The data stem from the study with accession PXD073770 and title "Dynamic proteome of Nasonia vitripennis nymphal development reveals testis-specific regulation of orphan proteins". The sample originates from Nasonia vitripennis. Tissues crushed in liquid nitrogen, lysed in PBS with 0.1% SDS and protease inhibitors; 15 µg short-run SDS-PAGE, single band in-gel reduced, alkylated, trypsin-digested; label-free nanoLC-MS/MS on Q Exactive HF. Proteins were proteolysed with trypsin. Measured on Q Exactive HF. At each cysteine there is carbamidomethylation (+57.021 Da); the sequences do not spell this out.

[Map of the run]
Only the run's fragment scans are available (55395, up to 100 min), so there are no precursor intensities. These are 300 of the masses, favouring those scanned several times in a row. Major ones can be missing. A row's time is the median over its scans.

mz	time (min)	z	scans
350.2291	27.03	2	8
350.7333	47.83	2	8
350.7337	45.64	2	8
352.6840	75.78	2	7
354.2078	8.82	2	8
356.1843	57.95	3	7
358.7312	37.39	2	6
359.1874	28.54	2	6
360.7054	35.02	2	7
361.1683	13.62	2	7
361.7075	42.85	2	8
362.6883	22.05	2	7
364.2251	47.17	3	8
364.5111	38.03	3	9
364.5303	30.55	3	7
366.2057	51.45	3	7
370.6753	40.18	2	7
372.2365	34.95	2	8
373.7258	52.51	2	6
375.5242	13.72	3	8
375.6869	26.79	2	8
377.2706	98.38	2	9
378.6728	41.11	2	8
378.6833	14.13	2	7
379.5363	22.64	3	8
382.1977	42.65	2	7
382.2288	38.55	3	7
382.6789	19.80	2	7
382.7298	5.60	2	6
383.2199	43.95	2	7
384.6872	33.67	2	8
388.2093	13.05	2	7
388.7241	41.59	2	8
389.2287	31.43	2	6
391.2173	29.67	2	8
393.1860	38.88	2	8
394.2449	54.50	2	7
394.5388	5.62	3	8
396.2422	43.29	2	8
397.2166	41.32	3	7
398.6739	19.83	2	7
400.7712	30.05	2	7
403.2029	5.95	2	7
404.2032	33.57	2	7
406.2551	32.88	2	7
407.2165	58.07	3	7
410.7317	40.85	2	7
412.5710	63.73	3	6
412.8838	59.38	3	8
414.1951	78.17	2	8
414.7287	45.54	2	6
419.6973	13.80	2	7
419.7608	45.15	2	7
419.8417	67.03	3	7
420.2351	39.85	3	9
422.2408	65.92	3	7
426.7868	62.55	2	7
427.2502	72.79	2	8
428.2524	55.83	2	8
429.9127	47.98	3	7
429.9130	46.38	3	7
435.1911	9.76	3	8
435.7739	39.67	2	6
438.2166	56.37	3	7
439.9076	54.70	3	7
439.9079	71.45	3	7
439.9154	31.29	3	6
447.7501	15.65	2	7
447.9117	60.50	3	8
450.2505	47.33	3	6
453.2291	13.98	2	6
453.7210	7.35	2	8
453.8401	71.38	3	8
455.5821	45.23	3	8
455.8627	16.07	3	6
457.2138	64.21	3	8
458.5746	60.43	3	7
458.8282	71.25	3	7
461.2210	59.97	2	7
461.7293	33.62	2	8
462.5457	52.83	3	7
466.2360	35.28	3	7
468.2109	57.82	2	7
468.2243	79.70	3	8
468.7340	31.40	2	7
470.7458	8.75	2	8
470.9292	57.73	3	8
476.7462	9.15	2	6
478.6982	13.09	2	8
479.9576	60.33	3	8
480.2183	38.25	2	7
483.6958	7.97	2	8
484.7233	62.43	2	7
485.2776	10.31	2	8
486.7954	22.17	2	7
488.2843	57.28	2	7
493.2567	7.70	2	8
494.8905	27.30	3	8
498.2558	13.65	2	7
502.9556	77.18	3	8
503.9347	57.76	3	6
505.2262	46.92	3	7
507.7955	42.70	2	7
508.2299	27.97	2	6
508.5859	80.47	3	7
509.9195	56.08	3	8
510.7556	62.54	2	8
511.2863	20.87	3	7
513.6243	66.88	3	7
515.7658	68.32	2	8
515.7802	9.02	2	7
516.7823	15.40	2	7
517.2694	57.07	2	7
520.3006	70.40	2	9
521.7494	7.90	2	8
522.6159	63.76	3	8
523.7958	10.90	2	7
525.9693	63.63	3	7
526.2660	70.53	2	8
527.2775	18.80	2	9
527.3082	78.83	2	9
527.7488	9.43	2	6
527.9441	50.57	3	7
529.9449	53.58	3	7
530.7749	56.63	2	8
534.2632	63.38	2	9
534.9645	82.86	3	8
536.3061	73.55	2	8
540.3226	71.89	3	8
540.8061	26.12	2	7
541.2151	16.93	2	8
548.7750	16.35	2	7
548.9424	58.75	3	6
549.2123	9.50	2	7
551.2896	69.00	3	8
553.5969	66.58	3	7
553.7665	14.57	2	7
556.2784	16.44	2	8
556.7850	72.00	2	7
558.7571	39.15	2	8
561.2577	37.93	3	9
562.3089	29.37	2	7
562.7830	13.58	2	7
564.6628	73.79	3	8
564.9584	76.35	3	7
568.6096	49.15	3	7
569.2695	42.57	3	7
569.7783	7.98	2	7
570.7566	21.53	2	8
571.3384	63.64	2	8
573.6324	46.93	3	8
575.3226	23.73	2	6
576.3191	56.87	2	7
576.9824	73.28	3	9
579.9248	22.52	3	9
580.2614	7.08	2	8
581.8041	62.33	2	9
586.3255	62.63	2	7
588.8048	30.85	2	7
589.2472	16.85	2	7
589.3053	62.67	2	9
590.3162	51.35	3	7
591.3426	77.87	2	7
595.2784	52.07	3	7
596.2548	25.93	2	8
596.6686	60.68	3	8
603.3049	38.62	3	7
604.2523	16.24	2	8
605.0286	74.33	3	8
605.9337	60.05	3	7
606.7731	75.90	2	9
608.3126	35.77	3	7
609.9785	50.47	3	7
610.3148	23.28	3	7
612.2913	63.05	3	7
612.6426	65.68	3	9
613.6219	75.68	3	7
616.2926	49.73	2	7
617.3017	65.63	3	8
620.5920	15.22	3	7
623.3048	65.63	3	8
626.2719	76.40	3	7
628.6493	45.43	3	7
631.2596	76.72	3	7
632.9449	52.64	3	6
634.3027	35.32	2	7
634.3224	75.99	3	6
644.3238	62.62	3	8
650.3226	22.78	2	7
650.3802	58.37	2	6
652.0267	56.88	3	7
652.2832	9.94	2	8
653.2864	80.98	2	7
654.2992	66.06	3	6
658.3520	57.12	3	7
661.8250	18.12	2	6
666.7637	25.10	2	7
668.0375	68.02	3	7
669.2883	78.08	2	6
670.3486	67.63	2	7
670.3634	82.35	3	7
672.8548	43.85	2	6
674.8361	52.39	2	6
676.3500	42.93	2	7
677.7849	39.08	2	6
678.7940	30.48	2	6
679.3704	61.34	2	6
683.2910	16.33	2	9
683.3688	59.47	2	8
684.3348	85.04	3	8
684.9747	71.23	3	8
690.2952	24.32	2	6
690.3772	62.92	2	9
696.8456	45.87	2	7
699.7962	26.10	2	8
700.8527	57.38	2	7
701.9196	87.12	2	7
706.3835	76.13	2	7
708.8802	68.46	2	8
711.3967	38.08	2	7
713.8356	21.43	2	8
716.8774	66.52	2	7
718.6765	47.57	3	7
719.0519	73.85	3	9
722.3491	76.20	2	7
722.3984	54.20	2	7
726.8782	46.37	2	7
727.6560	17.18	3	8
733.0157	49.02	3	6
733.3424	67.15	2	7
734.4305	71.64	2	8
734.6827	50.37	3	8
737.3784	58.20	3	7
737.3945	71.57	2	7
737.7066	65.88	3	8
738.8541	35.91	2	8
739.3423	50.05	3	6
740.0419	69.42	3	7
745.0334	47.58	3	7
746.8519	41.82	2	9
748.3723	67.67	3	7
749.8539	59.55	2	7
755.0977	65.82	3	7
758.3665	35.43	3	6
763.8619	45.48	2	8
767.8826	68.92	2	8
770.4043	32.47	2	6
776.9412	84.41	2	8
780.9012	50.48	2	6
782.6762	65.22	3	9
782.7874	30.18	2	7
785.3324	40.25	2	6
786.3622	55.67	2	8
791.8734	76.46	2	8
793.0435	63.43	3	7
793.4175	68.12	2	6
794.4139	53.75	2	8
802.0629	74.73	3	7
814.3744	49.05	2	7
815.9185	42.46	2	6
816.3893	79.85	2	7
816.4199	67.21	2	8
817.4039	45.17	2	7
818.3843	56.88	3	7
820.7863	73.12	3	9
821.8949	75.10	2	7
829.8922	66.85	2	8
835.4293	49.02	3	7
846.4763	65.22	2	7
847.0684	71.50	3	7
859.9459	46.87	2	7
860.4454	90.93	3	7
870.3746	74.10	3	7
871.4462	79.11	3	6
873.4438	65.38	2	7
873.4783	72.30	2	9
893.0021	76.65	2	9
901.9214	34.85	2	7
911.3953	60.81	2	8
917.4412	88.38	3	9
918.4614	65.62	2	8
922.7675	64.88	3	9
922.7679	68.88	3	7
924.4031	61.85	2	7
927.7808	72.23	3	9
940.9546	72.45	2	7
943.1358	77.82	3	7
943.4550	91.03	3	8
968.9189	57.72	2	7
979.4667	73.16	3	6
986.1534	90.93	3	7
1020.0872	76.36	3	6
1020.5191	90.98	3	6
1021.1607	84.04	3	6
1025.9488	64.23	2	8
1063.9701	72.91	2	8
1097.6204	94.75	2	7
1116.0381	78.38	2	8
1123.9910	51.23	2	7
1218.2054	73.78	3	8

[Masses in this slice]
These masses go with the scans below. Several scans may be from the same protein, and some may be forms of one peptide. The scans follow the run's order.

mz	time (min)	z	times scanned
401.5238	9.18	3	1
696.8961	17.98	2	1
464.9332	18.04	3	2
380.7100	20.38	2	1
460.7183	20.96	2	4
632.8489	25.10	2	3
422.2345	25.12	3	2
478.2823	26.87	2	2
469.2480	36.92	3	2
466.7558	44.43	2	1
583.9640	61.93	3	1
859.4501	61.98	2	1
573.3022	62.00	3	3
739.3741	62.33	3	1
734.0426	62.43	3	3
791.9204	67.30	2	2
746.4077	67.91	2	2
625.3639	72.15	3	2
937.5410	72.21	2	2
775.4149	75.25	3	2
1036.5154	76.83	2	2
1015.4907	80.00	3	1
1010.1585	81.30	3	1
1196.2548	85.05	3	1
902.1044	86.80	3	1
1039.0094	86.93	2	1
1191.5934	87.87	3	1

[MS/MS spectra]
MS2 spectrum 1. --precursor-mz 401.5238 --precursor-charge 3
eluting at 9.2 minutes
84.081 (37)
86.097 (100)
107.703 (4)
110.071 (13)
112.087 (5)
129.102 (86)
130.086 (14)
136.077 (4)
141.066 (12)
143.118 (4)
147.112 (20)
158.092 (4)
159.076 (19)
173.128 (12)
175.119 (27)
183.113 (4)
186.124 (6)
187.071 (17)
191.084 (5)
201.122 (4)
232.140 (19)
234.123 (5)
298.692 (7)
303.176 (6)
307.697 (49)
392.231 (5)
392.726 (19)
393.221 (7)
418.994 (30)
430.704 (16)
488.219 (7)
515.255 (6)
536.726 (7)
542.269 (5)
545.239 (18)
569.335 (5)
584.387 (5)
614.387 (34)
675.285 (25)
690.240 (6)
Best match: INDGKCDPAGR
Conf.: very high
Could also be: none close
Peak identities: 84.081 is imm(K-NH3), 86.097 is imm(L/I), 112.087 is imm(R-NH3), 158.092 is y1-NH3, 175.119 is y1, 232.140 is y2, 303.176 is y3, 430.704 is y8^2, 488.219 is y9^2, 515.255 is y5, 536.726 is y10-NH3^2, 545.239 is y10^2, 675.285 is y6

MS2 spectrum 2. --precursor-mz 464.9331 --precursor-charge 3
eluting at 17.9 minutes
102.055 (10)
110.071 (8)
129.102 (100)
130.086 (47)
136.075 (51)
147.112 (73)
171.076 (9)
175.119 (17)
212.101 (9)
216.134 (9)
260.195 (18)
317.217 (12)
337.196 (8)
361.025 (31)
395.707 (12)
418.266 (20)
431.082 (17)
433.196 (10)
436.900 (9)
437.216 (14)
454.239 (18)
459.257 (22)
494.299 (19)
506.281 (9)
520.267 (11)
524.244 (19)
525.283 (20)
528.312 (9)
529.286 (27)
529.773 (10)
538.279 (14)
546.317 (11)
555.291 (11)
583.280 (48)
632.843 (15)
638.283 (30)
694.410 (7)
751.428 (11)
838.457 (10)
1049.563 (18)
Best match: KSKPNSGSLYAIK
Conf.: very high
Could also be: none close
Peak identities: 129.102 is y1-H2O, 130.086 is y1-NH3, 136.075 is imm(Y), 147.112 is y1, 216.134 is b2, 260.195 is y2, 459.257 is prec-NH3^3, 494.299 is y4, 525.283 is y10^2, 632.843 is y12^2, 694.410 is y6, 751.428 is y7, 838.457 is y8, 1049.563 is y10

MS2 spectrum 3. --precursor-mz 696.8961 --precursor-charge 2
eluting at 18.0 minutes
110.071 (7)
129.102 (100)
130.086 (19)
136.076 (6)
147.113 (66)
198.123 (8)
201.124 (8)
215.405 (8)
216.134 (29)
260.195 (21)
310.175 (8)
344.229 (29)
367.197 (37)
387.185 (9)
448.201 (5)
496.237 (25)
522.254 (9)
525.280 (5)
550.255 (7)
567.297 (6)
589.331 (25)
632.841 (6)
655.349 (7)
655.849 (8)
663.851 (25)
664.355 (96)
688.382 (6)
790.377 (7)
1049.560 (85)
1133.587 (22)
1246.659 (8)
The same neutral mass as scan 2, at another charge and at about the same time. Shared peaks include scan 2's b2, y1, y2, y10, y10^2 and y12^2.
Best match: KSKPNSGSLYAIK
Conf.: high
Could also be: none close
Peak identities: 129.102 is y1-H2O, 130.086 is y1-NH3, 136.076 is imm(Y), 147.113 is y1, 198.123 is b2-H2O, 201.124 is internal SL, 216.134 is b2, 260.195 is y2, 344.229 is b3, 525.280 is y10^2, 567.297 is b11^2, 589.331 is y11^2, 632.841 is y12^2, 688.382 is prec-NH3^2, 1049.560 is y10, 1133.587 is b11, 1246.659 is b12

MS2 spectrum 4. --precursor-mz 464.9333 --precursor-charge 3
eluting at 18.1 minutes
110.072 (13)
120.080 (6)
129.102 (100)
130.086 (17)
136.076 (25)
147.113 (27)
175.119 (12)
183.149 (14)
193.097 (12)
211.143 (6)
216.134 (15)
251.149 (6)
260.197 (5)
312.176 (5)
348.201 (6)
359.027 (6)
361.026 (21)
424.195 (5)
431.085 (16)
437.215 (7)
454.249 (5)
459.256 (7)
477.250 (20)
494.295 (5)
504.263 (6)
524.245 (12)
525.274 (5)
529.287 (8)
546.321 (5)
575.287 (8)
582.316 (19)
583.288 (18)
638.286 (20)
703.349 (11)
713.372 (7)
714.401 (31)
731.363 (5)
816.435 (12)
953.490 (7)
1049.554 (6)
The same neutral mass as scan 3, at another charge and at about the same time. The peaks in common include scan 3's b2, y1, y2 and y10.
Best match: KSKPNSGSLYAIK
Conf.: high
Could also be: none close
Peak identities: 129.102 is y1-H2O, 130.086 is y1-NH3, 136.076 is imm(Y), 147.113 is y1, 216.134 is b2, 260.197 is y2, 459.256 is prec-NH3^3, 494.295 is y4, 1049.554 is y10

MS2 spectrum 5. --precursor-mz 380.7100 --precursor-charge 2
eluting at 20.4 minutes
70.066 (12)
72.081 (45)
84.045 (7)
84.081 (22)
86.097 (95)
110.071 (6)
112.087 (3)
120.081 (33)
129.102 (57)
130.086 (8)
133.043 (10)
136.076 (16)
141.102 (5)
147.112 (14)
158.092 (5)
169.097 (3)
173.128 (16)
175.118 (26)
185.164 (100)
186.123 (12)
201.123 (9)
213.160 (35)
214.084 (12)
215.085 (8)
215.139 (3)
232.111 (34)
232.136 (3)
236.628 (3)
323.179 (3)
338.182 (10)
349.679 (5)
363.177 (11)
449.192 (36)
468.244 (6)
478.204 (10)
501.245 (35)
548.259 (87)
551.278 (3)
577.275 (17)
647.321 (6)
Best match: LVVGCGR
Conf.: very high
Could also be: none close
Peak identities: 72.081 is imm(V), 86.097 is imm(L/I), 112.087 is imm(R-NH3), 133.043 is imm(C(cam)), 158.092 is y1-NH3, 175.118 is y1, 185.164 is a2, 213.160 is b2, 232.136 is y2, 449.192 is y4, 548.259 is y5, 647.321 is y6

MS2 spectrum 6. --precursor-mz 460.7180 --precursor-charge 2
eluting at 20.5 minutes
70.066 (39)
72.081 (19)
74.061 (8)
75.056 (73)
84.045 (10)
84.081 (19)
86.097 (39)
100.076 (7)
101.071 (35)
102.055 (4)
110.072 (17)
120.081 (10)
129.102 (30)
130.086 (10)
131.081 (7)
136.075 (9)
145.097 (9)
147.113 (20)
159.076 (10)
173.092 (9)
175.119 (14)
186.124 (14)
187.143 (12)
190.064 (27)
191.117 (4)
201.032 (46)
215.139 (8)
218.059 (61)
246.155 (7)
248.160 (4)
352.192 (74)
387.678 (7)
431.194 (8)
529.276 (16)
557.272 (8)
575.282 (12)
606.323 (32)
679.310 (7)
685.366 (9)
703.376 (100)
Best match: GCPPTNFK
Conf.: high
Could also be: none close
Peak identities: 70.066 is imm(P), 74.061 is imm(T), 84.081 is imm(K-NH3), 120.081 is imm(F), 129.102 is y1-H2O, 130.086 is y1-NH3, 147.113 is y1, 190.064 is a2, 218.059 is b2, 352.192 is y6^2, 557.272 is internal PPTNF, 606.323 is y5, 685.366 is y6-H2O, 703.376 is y6

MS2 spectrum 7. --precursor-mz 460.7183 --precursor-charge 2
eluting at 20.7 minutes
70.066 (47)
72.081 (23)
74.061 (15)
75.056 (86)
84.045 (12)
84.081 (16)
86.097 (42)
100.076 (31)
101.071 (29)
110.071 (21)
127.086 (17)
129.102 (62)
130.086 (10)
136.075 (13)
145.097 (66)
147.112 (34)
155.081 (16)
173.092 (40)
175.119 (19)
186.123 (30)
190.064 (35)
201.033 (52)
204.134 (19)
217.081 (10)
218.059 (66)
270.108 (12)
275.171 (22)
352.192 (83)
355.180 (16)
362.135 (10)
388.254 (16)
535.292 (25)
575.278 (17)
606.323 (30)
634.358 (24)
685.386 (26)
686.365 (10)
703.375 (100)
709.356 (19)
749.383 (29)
The same precursor as scan 6 and at about the same time. Recurring here: scan 6's b2, y1, y5, y6 and y6^2.
Best match: GCPPTNFK
Conf.: high
Could also be: none close
Peak identities: 70.066 is imm(P), 74.061 is imm(T), 84.081 is imm(K-NH3), 129.102 is y1-H2O, 130.086 is y1-NH3, 147.112 is y1, 190.064 is a2, 218.059 is b2, 352.192 is y6^2, 606.323 is y5, 703.375 is y6
Probably mixed in: ATDVM(ox)IAGK (2+, m/z 461.24): 173.092 is b2, 204.134 is y2, 275.171 is y3, 388.254 is y4, 535.292 is y5, 634.358 is y6, 749.383 is y7

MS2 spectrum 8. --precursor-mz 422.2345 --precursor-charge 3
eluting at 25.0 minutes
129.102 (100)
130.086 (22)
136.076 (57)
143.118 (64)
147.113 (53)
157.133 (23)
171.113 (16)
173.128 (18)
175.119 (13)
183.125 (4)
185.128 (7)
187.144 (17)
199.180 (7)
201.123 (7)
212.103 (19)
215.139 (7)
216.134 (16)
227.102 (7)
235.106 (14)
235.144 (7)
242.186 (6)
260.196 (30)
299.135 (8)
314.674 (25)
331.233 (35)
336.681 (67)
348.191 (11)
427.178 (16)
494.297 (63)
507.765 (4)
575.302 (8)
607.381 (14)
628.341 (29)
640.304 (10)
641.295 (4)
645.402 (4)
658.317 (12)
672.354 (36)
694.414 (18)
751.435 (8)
Compared with scan 2, the neutral mass is about 128.10 Da lighter. Shared peaks include scan 2's y1, y2, y4, y6 and y7.
Best match: SKPNSGSLYAIK
Conf.: very high
Could also be: none close
Peak identities: 129.102 is y1-H2O, 130.086 is y1-NH3, 136.076 is imm(Y), 147.113 is y1, 216.134 is b2, 242.186 is y2-H2O, 260.196 is y2, 299.135 is internal PNS, 331.233 is y3, 348.191 is internal LYA, 494.297 is y4, 607.381 is y5, 640.304 is b7-H2O, 641.295 is b7-NH3, 658.317 is b7, 694.414 is y6, 751.435 is y7

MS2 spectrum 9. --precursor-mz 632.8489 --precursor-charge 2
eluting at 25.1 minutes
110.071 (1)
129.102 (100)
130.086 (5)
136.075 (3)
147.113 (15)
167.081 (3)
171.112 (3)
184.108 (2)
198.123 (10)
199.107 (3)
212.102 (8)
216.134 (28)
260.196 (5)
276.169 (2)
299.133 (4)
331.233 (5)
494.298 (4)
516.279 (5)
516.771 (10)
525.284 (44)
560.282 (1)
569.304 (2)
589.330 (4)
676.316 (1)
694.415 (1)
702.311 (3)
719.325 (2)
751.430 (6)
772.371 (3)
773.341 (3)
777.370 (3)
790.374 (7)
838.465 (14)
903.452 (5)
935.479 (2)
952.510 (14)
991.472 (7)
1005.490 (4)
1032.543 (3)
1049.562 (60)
Same neutral mass as scan 8, in a different charge state and at about the same time. Recurring here: that scan's b2, y1, y2, y3, y4, y6 and y7.
Best match: SKPNSGSLYAIK
Conf.: very high
Could also be: none close
Peak identities: 129.102 is y1-H2O, 130.086 is y1-NH3, 136.075 is imm(Y), 147.113 is y1, 184.108 is internal PN-CO, 198.123 is b2-H2O, 199.107 is b2-NH3, 212.102 is internal PN, 216.134 is b2, 260.196 is y2, 299.133 is internal PNS, 331.233 is y3, 494.298 is y4, 516.279 is y10-H2O^2, 516.771 is y10-NH3^2, 525.284 is y10^2, 589.330 is y11^2, 694.415 is y6, 751.430 is y7, 838.465 is y8, 935.479 is y9-NH3, 952.510 is y9, 1005.490 is b10, 1032.543 is y10-NH3, 1049.562 is y10

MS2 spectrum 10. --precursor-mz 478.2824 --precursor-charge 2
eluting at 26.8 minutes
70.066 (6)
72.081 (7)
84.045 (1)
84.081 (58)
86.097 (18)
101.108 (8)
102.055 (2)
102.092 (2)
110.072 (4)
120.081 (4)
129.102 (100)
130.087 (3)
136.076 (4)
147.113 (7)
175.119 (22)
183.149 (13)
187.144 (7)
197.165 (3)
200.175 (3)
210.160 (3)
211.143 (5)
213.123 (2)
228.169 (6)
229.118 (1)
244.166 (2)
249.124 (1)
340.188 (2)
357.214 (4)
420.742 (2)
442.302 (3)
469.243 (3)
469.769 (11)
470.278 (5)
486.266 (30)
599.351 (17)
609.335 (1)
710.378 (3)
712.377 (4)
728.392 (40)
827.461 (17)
Best match: KVELPVDR
Conf.: very high
Could also be: none close
Peak identities: 70.066 is imm(P), 72.081 is imm(V), 84.045 is imm(E-H2O), 84.081 is imm(K-NH3), 86.097 is imm(L/I), 101.108 is a1, 102.055 is imm(E), 175.119 is y1, 200.175 is a2, 210.160 is b2-H2O, 211.143 is b2-NH3, 228.169 is b2, 229.118 is internal VE, 340.188 is b3-NH3, 357.214 is b3, 469.243 is y4-NH3, 469.769 is prec-NH3^2, 486.266 is y4, 599.351 is y5, 710.378 is y6-H2O, 728.392 is y6, 827.461 is y7

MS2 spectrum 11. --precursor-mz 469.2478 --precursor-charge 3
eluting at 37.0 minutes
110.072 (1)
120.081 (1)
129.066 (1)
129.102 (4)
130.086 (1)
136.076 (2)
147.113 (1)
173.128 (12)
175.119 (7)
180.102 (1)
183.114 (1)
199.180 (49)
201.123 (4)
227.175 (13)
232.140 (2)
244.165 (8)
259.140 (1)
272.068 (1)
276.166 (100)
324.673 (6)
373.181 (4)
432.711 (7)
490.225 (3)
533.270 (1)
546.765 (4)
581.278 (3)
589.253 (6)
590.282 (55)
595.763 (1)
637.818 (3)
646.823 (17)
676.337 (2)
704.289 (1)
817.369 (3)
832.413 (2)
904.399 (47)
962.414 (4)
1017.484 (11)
Best match: LLSLDTDRTDTR
Conf.: very high
Could also be: none close
Peak identities: 173.128 is internal LS-CO, 175.119 is y1, 183.114 is internal LS-H2O, 199.180 is a2, 201.123 is internal LS, 227.175 is b2, 259.140 is y2-NH3, 276.166 is y2, 324.673 is y5^2, 373.181 is y3-H2O, 432.711 is y7^2, 490.225 is y8^2, 546.765 is y9^2, 581.278 is y10-H2O^2, 590.282 is y10^2, 637.818 is y11-H2O^2, 646.823 is y11^2, 962.414 is y8-NH3

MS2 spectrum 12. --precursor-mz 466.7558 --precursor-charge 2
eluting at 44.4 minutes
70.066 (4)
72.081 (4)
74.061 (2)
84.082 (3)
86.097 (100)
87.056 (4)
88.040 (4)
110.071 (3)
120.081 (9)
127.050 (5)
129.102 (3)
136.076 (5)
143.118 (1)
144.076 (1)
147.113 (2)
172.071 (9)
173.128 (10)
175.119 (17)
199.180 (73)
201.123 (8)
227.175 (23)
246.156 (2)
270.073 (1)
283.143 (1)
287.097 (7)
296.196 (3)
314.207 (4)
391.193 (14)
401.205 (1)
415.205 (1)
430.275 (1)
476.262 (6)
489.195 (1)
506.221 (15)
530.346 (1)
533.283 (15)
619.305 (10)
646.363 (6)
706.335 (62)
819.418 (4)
Best match: LLSLDTDR
Conf.: very high
Could also be: none close
Peak identities: 74.061 is imm(T), 86.097 is imm(L/I), 88.040 is imm(D), 173.128 is internal LS-CO, 175.119 is y1, 199.180 is a2, 201.123 is internal LS, 227.175 is b2, 296.196 is b3-H2O, 314.207 is b3, 391.193 is y3, 401.205 is y7-H2O^2, 489.195 is y4-NH3, 506.221 is y4, 619.305 is y5, 706.335 is y6, 819.418 is y7

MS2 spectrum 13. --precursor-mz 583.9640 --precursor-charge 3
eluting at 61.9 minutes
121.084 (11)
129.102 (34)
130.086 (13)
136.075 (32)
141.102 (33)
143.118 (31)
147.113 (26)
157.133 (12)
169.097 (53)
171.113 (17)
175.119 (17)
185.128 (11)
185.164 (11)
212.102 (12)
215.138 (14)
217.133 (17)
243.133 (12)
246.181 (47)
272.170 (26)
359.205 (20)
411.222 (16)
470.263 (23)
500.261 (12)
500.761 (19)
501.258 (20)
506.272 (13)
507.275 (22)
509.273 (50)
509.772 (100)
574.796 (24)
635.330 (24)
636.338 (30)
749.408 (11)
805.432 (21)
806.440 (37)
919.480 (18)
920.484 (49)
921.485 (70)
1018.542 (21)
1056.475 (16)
Best match: VAPAIELGEGPHW(diox)DVK
Conf.: very low
Could also be: none close
Peak identities: 129.102 is y1-H2O, 130.086 is y1-NH3, 143.118 is a2, 147.113 is y1, 171.113 is b2, 246.181 is y2, 919.480 is b10-H2O, 1056.475 is y9

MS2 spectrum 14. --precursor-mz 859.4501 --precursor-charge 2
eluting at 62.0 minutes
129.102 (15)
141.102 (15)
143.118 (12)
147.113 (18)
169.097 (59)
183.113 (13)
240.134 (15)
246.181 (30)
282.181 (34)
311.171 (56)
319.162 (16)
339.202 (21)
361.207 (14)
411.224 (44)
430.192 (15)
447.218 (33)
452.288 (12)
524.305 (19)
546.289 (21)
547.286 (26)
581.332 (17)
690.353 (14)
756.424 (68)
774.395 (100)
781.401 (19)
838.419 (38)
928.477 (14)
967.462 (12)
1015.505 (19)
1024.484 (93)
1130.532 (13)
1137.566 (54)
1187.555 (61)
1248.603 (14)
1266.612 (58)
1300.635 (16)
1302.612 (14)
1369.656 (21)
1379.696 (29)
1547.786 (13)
Best match: VAPAIELGEGPHWDVK
Conf.: very high
Could also be: none close
Peak identities: 129.102 is y1-H2O, 141.102 is internal AP-CO, 143.118 is a2, 147.113 is y1, 169.097 is internal AP, 240.134 is internal APA, 246.181 is y2, 282.181 is internal PAI, 339.202 is b4, 361.207 is y3, 411.224 is internal PAIE, 452.288 is b5, 524.305 is internal PAIEL, 547.286 is y4, 581.332 is b6, 690.353 is y12^2, 774.395 is y14^2, 781.401 is y6, 838.419 is y7, 967.462 is y8, 1024.484 is y9, 1137.566 is y10, 1248.603 is y11-H2O, 1266.612 is y11, 1379.696 is y12, 1547.786 is y14

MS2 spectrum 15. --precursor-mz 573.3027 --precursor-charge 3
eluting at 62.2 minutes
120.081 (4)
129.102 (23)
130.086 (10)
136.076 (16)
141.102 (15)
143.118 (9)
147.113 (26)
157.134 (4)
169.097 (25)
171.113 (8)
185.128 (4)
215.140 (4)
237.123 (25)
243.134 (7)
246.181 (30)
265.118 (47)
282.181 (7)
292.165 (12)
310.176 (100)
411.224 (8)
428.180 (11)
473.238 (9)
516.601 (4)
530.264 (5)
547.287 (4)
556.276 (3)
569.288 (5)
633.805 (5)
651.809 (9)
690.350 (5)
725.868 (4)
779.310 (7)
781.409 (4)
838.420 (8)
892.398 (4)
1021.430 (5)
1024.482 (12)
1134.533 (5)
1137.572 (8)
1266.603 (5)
The same neutral mass as scan 14, at another charge and at about the same time. Shared peaks include scan 14's y1, y2, y4, y7, y9, y10, y11 and y12^2.
Best match: VAPAIELGEGPHWDVK
Conf.: very high
Could also be: none close
Peak identities: 129.102 is y1-H2O, 130.086 is y1-NH3, 143.118 is a2, 147.113 is y1, 171.113 is b2, 246.181 is y2, 282.181 is internal PAI, 411.224 is internal PAIE, 516.601 is y14^3, 530.264 is y4-NH3, 547.287 is y4, 569.288 is y10^2, 633.805 is y11^2, 690.350 is y12^2, 725.868 is y13^2, 838.420 is y7, 1024.482 is y9, 1137.572 is y10, 1266.603 is y11

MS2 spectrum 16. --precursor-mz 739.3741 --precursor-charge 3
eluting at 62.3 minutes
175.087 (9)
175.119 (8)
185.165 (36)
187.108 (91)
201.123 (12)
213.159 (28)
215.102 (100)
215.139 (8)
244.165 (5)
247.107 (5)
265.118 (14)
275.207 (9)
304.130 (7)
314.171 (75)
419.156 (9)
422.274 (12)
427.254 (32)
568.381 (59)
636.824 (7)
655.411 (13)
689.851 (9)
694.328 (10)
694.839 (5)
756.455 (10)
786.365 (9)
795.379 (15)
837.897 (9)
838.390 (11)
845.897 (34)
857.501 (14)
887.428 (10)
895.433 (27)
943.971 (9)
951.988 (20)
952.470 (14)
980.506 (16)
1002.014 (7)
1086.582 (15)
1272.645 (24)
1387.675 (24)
Best match: DVVLVTW(ox)DGENDTTSPPVKK
Conf.: high
Could also be: none close
Peak identities: 185.165 is internal VL-CO, 187.108 is a2, 201.123 is internal VT, 213.159 is internal VL, 215.102 is b2, 275.207 is y2, 304.130 is internal TW(ox), 314.171 is b3, 419.156 is internal TW(ox)D, 422.274 is internal PPVK, 427.254 is b4, 568.381 is y5, 636.824 is y12^2, 655.411 is y6, 694.328 is y13^2, 756.455 is y7, 786.365 is y14-H2O^2, 795.379 is y14^2, 845.897 is y15^2, 857.501 is y8, 895.433 is y16^2, 951.988 is y17^2, 1086.582 is y10, 1272.645 is y12, 1387.675 is y13

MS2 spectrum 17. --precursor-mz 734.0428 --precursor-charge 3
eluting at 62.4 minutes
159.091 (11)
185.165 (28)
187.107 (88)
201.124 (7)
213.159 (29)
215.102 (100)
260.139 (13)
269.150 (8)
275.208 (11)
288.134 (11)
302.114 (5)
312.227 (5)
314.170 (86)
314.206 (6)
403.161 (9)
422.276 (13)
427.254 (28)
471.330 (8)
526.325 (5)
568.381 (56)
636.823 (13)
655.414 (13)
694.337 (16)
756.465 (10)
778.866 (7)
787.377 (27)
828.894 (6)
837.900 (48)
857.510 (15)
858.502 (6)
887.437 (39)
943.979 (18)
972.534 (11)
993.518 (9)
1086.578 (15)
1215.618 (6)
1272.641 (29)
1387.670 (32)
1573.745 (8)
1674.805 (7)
Against scan 16, this peptide measures about 15.99 Da lighter. The peaks in common include that scan's y6, y7, y8, y10, y12, y12^2, y13 and y13^2. Shifted by that mass, divided by the ion's charge: that scan's y14^2 to 787.377, y15^2 to 837.900, y16^2 to 887.437, y17^2 to 943.979.
Best match: DVVLVTWDGENDTTSPPVKK
Conf.: very high
Could also be: none close
Peak identities: 159.091 is imm(W), 185.165 is internal VL-CO, 187.107 is a2, 201.124 is internal VT, 213.159 is internal VL, 215.102 is b2, 260.139 is internal TW-CO, 275.208 is y2, 288.134 is internal TW, 302.114 is internal WD, 312.227 is internal VVL, 314.170 is b3, 314.206 is internal LVT, 403.161 is internal TWD, 422.276 is internal PPVK, 427.254 is b4, 471.330 is y4, 526.325 is b5, 568.381 is y5, 636.823 is y12^2, 655.414 is y6, 694.337 is y13^2, 756.465 is y7, 778.866 is y14-NH3^2, 787.377 is y14^2, 828.894 is y15-H2O^2, 837.900 is y15^2, 857.510 is y8, 887.437 is y16^2, 943.979 is y17^2, 972.534 is y9, 993.518 is y18^2, 1086.578 is y10, 1215.618 is y11, 1272.641 is y12, 1387.670 is y13, 1573.745 is y14, 1674.805 is y15

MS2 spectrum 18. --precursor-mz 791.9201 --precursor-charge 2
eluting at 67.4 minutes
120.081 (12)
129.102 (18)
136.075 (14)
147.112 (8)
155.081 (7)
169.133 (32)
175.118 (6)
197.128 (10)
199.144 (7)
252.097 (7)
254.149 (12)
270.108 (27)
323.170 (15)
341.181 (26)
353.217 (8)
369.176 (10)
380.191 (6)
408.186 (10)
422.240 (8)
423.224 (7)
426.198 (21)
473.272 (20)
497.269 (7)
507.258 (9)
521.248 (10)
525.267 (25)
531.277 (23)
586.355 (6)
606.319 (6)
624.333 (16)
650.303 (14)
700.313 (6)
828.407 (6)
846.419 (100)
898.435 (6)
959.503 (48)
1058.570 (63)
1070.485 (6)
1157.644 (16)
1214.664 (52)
Best match: DGPVGVVIPVEGTTDK
Conf.: very high
Could also be: none close
Peak identities: 129.102 is y1-H2O, 147.112 is y1, 155.081 is internal GP, 169.133 is internal PV-CO, 197.128 is internal PV, 199.144 is internal VV, 252.097 is b3-H2O, 254.149 is internal GPV, 270.108 is b3, 341.181 is a4, 353.217 is internal PVGV, 369.176 is b4, 408.186 is b5-H2O, 426.198 is b5, 497.269 is a6, 507.258 is b6-H2O, 525.267 is b6, 606.319 is b7-H2O, 624.333 is b7, 650.303 is y6, 828.407 is y8-H2O, 846.419 is y8, 959.503 is y9, 1058.570 is y10, 1157.644 is y11, 1214.664 is y12

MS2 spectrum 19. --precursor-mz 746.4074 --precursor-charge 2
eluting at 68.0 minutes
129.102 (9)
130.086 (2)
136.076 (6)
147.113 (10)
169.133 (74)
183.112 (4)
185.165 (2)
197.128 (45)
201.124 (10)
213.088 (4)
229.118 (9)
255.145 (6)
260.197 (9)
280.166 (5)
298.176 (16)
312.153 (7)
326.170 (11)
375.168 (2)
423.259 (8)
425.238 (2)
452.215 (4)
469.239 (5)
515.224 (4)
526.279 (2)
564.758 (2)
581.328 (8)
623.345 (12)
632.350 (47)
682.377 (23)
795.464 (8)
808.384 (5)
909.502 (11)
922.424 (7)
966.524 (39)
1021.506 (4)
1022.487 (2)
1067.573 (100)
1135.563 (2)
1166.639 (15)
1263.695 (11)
Best match: LDPVTGNITSAYLK
Conf.: very high
Could also be: none close
Peak identities: 129.102 is y1-H2O, 130.086 is y1-NH3, 136.076 is imm(Y), 147.113 is y1, 169.133 is internal PV-CO, 197.128 is internal PV, 201.124 is a2, 213.088 is internal DP, 229.118 is b2, 260.197 is y2, 298.176 is a3, 312.153 is internal DPV, 326.170 is b3, 423.259 is y3, 425.238 is b4, 469.239 is internal PVTGN, 581.328 is y5, 623.345 is y12-H2O^2, 632.350 is y12^2, 682.377 is y6, 795.464 is y7, 909.502 is y8, 966.524 is y9, 1067.573 is y10, 1166.639 is y11, 1263.695 is y12

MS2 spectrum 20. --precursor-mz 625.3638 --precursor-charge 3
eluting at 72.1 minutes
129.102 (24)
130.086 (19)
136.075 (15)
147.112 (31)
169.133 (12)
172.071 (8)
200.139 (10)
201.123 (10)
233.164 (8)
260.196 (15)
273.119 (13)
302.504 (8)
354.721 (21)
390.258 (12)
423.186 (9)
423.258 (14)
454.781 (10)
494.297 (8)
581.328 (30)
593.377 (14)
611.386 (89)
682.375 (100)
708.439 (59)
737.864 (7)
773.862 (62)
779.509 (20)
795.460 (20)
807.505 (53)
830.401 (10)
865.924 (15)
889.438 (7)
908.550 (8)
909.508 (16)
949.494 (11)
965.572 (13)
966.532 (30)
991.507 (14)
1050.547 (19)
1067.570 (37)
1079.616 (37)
Against scan 19, this peptide measures about 382.27 Da heavier. Recurring here: that scan's y2, y3, y5, y6, y7, y8, y9 and y10. Moved by the same mass: that scan's b2 to 611.386 (b5 here), b3 to 708.439 (b6 here), b4 to 807.505 (b7 here).
Best match: ILRLDPVTGNITSAYLK
Conf.: very high
Could also be: none close
Peak identities: 129.102 is y1-H2O, 130.086 is y1-NH3, 136.075 is imm(Y), 147.112 is y1, 172.071 is internal GN, 201.123 is internal VT, 260.196 is y2, 273.119 is internal TGN, 354.721 is b6^2, 423.186 is internal TSAY, 423.258 is y3, 454.781 is b8^2, 494.297 is y4, 581.328 is y5, 593.377 is b5-H2O, 611.386 is b5, 682.375 is y6, 708.439 is b6, 779.509 is a7, 795.460 is y7, 807.505 is b7, 908.550 is b8, 909.508 is y8, 949.494 is y9-NH3, 965.572 is b9, 966.532 is y9, 1050.547 is y10-NH3, 1067.570 is y10, 1079.616 is b10

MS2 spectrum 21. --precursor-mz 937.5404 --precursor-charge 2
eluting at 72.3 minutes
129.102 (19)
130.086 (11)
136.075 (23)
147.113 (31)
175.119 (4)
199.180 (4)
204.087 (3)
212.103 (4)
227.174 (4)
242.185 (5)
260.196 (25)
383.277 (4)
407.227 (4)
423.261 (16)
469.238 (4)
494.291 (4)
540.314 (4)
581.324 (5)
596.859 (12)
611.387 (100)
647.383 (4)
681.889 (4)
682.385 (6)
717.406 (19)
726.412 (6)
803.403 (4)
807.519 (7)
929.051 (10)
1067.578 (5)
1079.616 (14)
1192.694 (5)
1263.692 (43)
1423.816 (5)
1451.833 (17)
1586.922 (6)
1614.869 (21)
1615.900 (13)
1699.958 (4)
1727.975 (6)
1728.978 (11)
Same neutral mass as scan 20, at another charge and at about the same time. The peaks in common include scan 20's b10, y1, y2, y3, y4, y5, y6 and y10.
Best match: ILRLDPVTGNITSAYLK
Conf.: very high
Could also be: none close
Peak identities: 129.102 is y1-H2O, 130.086 is y1-NH3, 136.075 is imm(Y), 147.113 is y1, 199.180 is a2, 227.174 is b2, 242.185 is y2-H2O, 260.196 is y2, 383.277 is b3, 423.261 is y3, 469.238 is internal PVTGN, 494.291 is y4, 540.314 is b10^2, 581.324 is y5, 596.859 is b11^2, 611.387 is b5, 647.383 is b12^2, 681.889 is b13-H2O^2, 682.385 is y6, 717.406 is b14-H2O^2, 726.412 is b14^2, 807.519 is b7, 1067.578 is y10, 1079.616 is b10, 1192.694 is b11, 1263.692 is y12, 1423.816 is a14, 1451.833 is b14, 1614.869 is b15, 1727.975 is b16, 1728.978 is b16 13C

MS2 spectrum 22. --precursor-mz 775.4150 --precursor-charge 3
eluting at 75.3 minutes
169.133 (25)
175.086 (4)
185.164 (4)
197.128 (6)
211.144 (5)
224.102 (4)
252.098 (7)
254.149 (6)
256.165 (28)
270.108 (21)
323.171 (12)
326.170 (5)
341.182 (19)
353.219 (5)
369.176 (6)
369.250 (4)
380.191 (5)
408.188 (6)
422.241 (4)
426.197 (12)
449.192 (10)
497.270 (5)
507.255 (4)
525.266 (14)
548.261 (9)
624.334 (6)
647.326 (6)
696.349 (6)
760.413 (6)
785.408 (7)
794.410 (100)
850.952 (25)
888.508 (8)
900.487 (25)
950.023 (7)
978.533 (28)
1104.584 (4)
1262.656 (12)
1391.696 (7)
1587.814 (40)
Compared with scan 18, the neutral mass is about 741.40 Da heavier. Shared peaks include that scan's b3, b4, b5, b6 and b7. Shifted by that mass: scan 18's y1 to 888.508 (y8 here), y6 to 1391.696 (y13 here), y8 to 1587.814 (y15 here).
Best match: DGPVGVVIPVEGTTDKLVVGCGR
Conf.: very high
Could also be: none close
Peak identities: 169.133 is internal PV-CO, 197.128 is internal PV, 211.144 is internal IP, 252.098 is b3-H2O, 254.149 is internal GPV, 256.165 is internal VGV, 270.108 is b3, 326.170 is internal PVE, 341.182 is a4, 353.219 is internal PVGV, 369.176 is b4, 369.250 is internal GVVI, 408.188 is b5-H2O, 426.197 is b5, 449.192 is y4, 497.270 is a6, 507.255 is b6-H2O, 525.266 is b6, 548.261 is y5, 624.334 is b7, 647.326 is y6, 696.349 is y13^2, 760.413 is y7, 785.408 is y15-H2O^2, 794.410 is y15^2, 850.952 is y16^2, 888.508 is y8, 900.487 is y17^2, 950.023 is y18^2, 978.533 is y19^2, 1104.584 is y10, 1262.656 is y12, 1391.696 is y13, 1587.814 is y15

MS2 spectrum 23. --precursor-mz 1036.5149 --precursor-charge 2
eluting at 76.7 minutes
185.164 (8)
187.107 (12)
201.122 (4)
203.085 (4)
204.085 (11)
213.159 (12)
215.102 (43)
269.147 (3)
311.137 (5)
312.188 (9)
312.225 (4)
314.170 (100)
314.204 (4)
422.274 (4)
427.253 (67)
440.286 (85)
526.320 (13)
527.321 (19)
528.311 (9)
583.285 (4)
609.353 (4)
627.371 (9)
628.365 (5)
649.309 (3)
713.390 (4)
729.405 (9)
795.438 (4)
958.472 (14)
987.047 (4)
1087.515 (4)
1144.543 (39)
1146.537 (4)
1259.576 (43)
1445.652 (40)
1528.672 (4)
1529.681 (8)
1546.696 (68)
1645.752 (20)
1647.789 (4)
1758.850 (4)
Against scan 17, the neutral mass is about 128.09 Da lighter. Shared peaks include scan 17's b2, b3, b4 and b5. Moved by the same mass: that scan's y5 to 440.286 (y4 here), y6 to 527.321 (y5 here), y7 to 628.365 (y6 here), y8 to 729.405 (y7 here), y10 to 958.472 (y9 here).
Best match: DVVLVTWDGENDTTSPPVK
Conf.: very high
Could also be: none close
Peak identities: 185.164 is internal VL-CO, 187.107 is a2, 201.122 is internal VT, 213.159 is internal VL, 215.102 is b2, 312.225 is internal VVL, 314.170 is b3, 314.204 is internal LVT, 422.274 is y4-H2O, 427.253 is b4, 440.286 is y4, 526.320 is b5, 527.321 is y5, 609.353 is b6-H2O, 627.371 is b6, 628.365 is y6, 729.405 is y7, 795.438 is b7-H2O, 958.472 is y9, 1087.515 is y10, 1144.543 is y11, 1259.576 is y12, 1445.652 is y13, 1528.672 is b14-NH3, 1529.681 is y14-NH3, 1546.696 is y14, 1645.752 is y15, 1758.850 is y16

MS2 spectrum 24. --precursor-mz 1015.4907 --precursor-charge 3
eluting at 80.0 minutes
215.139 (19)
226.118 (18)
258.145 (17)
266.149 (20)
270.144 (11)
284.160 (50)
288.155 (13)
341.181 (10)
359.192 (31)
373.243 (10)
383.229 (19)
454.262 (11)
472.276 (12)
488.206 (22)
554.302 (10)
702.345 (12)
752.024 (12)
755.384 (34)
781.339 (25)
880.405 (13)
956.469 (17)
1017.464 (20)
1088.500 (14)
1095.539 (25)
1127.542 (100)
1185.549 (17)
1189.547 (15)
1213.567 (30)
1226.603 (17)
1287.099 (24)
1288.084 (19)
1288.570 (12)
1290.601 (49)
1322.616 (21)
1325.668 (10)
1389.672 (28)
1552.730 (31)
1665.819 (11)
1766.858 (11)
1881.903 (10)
Best match: ITSVAFGDPQFDTLYVTTAHVGM(ox)TAEEK
Conf.: very high
Could also be: none close
Peak identities: 215.139 is b2, 226.118 is internal PQ, 258.145 is y2-H2O, 270.144 is internal TSV-H2O, 284.160 is b3-H2O, 288.155 is internal TSV, 359.192 is internal TSVA, 383.229 is b4-H2O, 454.262 is b5-H2O, 472.276 is b5, 702.345 is internal PQFDTL, 781.339 is y7, 880.405 is y8, 1017.464 is y9, 1088.500 is y10, 1095.539 is y20-CH4SO^2, 1127.542 is y20^2, 1189.547 is y11, 1213.567 is y22^2, 1226.603 is y12-CH4SO, 1287.099 is y23^2, 1290.601 is y12, 1322.616 is y24^2, 1325.668 is y13-CH4SO, 1389.672 is y13, 1552.730 is y14, 1665.819 is y15, 1766.858 is y16, 1881.903 is y17

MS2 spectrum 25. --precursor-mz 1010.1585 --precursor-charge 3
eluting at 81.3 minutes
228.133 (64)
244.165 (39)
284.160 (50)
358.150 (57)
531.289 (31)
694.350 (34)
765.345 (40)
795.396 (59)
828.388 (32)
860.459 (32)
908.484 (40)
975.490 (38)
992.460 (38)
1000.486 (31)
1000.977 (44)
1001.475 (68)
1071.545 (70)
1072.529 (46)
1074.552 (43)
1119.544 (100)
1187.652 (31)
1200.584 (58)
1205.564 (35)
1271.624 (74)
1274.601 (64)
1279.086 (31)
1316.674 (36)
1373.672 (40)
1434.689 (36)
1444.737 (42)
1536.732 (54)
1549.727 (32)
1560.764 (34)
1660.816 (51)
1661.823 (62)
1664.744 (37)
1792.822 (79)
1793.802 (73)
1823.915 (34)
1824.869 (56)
Compared with scan 24, this peptide measures about 16.00 Da lighter. Moved by the same mass: that scan's y7 to 765.345, y9 to 1001.475, y12 to 1274.601, y13 to 1373.672, y14 to 1536.732.
Best match: ITSVAFGDPQFDTLYVTTAHVGMTAEEK
Conf.: high
Could also be: none close
Peak identities: 284.160 is b3-H2O, 765.345 is y7, 1001.475 is y9, 1119.544 is y20^2, 1205.564 is y22^2, 1274.601 is y12, 1279.086 is y23^2, 1373.672 is y13, 1536.732 is y14

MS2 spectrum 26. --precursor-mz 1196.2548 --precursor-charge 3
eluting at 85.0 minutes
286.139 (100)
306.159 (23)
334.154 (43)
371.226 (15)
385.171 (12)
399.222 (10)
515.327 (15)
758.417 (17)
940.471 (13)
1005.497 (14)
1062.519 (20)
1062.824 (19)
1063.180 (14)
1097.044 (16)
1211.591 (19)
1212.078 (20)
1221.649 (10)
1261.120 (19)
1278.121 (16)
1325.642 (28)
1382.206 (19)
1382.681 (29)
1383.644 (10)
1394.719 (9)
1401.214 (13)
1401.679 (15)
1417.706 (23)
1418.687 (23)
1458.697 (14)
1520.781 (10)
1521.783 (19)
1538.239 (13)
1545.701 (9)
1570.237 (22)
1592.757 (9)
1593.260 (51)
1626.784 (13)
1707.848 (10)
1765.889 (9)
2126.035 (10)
Best match: FWLGTM(ox)ALEVNDAIEPDRGTFYAVDQDLNLR via the M+1 peak
Conf.: high
Could also be: none close
Peak identities: 286.139 is internal AVD, 306.159 is a2, 334.154 is b2, 515.327 is y4, 758.417 is y6, 940.471 is y16^2, 1097.044 is y19^2, 1211.591 is y21^2, 1261.120 is y22^2, 1325.642 is y23^2, 1382.206 is y24^2, 1417.706 is y25^2, 1570.237 is y28^2, 1592.757 is b28^2, 1593.260 is b28^2 13C, 1626.784 is y29^2

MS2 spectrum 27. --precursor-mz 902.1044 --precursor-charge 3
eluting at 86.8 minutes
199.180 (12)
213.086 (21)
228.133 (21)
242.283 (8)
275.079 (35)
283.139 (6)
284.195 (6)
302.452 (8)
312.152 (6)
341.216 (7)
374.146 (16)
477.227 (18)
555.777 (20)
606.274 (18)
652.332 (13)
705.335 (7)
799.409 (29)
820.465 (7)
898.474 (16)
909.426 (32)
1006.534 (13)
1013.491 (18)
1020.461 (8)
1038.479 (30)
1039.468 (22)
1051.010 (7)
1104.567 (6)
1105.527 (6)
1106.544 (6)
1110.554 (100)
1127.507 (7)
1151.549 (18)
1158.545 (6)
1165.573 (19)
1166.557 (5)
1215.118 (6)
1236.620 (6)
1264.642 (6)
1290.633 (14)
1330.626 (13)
Best match: unidentified

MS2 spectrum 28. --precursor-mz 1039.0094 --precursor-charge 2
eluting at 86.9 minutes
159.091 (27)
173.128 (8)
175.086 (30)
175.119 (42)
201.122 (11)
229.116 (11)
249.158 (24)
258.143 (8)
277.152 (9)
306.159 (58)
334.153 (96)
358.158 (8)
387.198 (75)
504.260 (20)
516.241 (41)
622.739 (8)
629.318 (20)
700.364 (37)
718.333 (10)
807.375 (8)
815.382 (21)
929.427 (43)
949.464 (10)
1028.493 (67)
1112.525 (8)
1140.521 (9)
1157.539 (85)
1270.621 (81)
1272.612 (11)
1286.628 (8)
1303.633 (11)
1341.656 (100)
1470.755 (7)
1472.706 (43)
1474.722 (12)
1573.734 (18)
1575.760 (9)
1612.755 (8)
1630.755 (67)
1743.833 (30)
Best match: FWLGTMALEVNDAIEPDR
Conf.: very high
Could also be: none close
Peak identities: 159.091 is imm(W), 175.119 is y1, 201.122 is internal EV-CO, 229.116 is internal EV, 306.159 is a2, 334.153 is b2, 387.198 is y3, 504.260 is b4, 516.241 is y4, 629.318 is y5, 700.364 is y6, 718.333 is b6-H2O, 807.375 is b7, 815.382 is y7, 929.427 is y8, 1028.493 is y9, 1140.521 is y10-NH3, 1157.539 is y10, 1270.621 is y11, 1341.656 is y12, 1472.706 is y13, 1573.734 is y14, 1612.755 is y15-H2O, 1630.755 is y15, 1743.833 is y16

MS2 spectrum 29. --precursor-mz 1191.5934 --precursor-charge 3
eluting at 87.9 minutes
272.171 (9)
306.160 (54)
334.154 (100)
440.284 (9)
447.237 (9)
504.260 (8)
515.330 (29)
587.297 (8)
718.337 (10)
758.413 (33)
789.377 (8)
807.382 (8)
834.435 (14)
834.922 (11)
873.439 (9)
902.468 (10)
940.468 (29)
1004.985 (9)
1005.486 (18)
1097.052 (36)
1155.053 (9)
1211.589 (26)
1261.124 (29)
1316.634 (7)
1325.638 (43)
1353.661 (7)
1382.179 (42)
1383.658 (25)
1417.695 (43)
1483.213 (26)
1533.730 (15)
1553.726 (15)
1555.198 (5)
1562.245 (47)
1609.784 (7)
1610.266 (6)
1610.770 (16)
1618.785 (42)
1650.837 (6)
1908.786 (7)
Best match: FWLGTMALEVNDAIEPDRGTFYAVDQDLNLR via the M+3 peak
Conf.: very high
Could also be: none close
Peak identities: 306.160 is a2, 334.154 is b2, 447.237 is b3, 504.260 is b4, 515.330 is y4, 587.297 is b5-H2O, 718.337 is b6-H2O, 758.413 is y6, 789.377 is b7-H2O, 807.382 is b7, 834.435 is y14^2, 873.439 is y7, 902.468 is b8-H2O, 940.468 is y16^2, 1004.985 is y17^2, 1005.486 is y17^2 13C, 1097.052 is y19^2, 1211.589 is y21^2, 1261.124 is y22^2, 1316.634 is y23-H2O^2, 1325.638 is y23^2, 1353.661 is y11, 1382.179 is y24^2, 1417.695 is y25^2, 1483.213 is y26^2, 1533.730 is y27^2, 1553.726 is y28-NH3^2, 1562.245 is y28^2, 1609.784 is y29-H2O^2, 1610.266 is y29-NH3^2, 1610.770 is y29-NH3^2 13C, 1618.785 is y29^2, 1650.837 is y14-NH3

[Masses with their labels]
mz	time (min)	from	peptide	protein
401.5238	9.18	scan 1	INDGKCDPAGR	Regucalcin (A0A7M7R298)
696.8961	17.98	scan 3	KSKPNSGSLYAIK	Regucalcin (A0A7M7R298)
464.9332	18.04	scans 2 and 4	KSKPNSGSLYAIK	Regucalcin (A0A7M7R298)
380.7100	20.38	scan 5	LVVGCGR	Regucalcin (A0A7M7R298)
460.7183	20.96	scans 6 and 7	GCPPTNFK	Regucalcin (A0A7M7R298)
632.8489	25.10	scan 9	SKPNSGSLYAIK	Regucalcin (A0A7M7R298)
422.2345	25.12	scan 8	SKPNSGSLYAIK	Regucalcin (A0A7M7R298)
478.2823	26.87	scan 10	KVELPVDR	Regucalcin (A0A7M7R298)
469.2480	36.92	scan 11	LLSLDTDRTDTR	Regucalcin (A0A7M7R298)
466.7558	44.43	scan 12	LLSLDTDR	Regucalcin (A0A7M7R298)
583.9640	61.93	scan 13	VAPAIELGEGPHW(diox)DVK (only a guess)	Regucalcin (A0A7M7R298), if the peptide is right
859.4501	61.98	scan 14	VAPAIELGEGPHWDVK	Regucalcin (A0A7M7R298)
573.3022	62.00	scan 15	VAPAIELGEGPHWDVK	Regucalcin (A0A7M7R298)
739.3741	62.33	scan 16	DVVLVTW(ox)DGENDTTSPPVKK	Regucalcin (A0A7M7R298)
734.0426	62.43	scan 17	DVVLVTWDGENDTTSPPVKK	Regucalcin (A0A7M7R298)
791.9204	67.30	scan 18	DGPVGVVIPVEGTTDK	Regucalcin (A0A7M7R298)
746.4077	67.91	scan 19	LDPVTGNITSAYLK	Regucalcin (A0A7M7R298)
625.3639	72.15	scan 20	ILRLDPVTGNITSAYLK	Regucalcin (A0A7M7R298)
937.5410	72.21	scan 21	ILRLDPVTGNITSAYLK	Regucalcin (A0A7M7R298)
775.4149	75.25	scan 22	DGPVGVVIPVEGTTDKLVVGCGR	Regucalcin (A0A7M7R298)
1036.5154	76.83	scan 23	DVVLVTWDGENDTTSPPVK	Regucalcin (A0A7M7R298)
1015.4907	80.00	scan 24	ITSVAFGDPQFDTLYVTTAHVGM(ox)TAEEK	Regucalcin (A0A7M7R298)
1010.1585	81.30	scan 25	ITSVAFGDPQFDTLYVTTAHVGMTAEEK	Regucalcin (A0A7M7R298)
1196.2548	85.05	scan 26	FWLGTM(ox)ALEVNDAIEPDRGTFYAVDQDLNLR via the M+1 peak	Regucalcin (A0A7M7R298)
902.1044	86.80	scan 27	not assigned	-
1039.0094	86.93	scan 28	FWLGTMALEVNDAIEPDR	Regucalcin (A0A7M7R298)
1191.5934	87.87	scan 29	FWLGTMALEVNDAIEPDRGTFYAVDQDLNLR via the M+3 peak	Regucalcin (A0A7M7R298)

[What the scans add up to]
- Scans 1, 2, 3, 4, 5, 6, 7, 8, 9, 10, 11, 12, 14, 15, 16, 17, 18, 19, 20, 21, 22, 23, 24, 25, 26, 28 and 29: 18 peptides of Regucalcin (100113493, A0A7M7R298). These scans cover residues 8-23, 37-150, 245-293 and 299-306 of its 309 residues. Scan 13 may belong here too.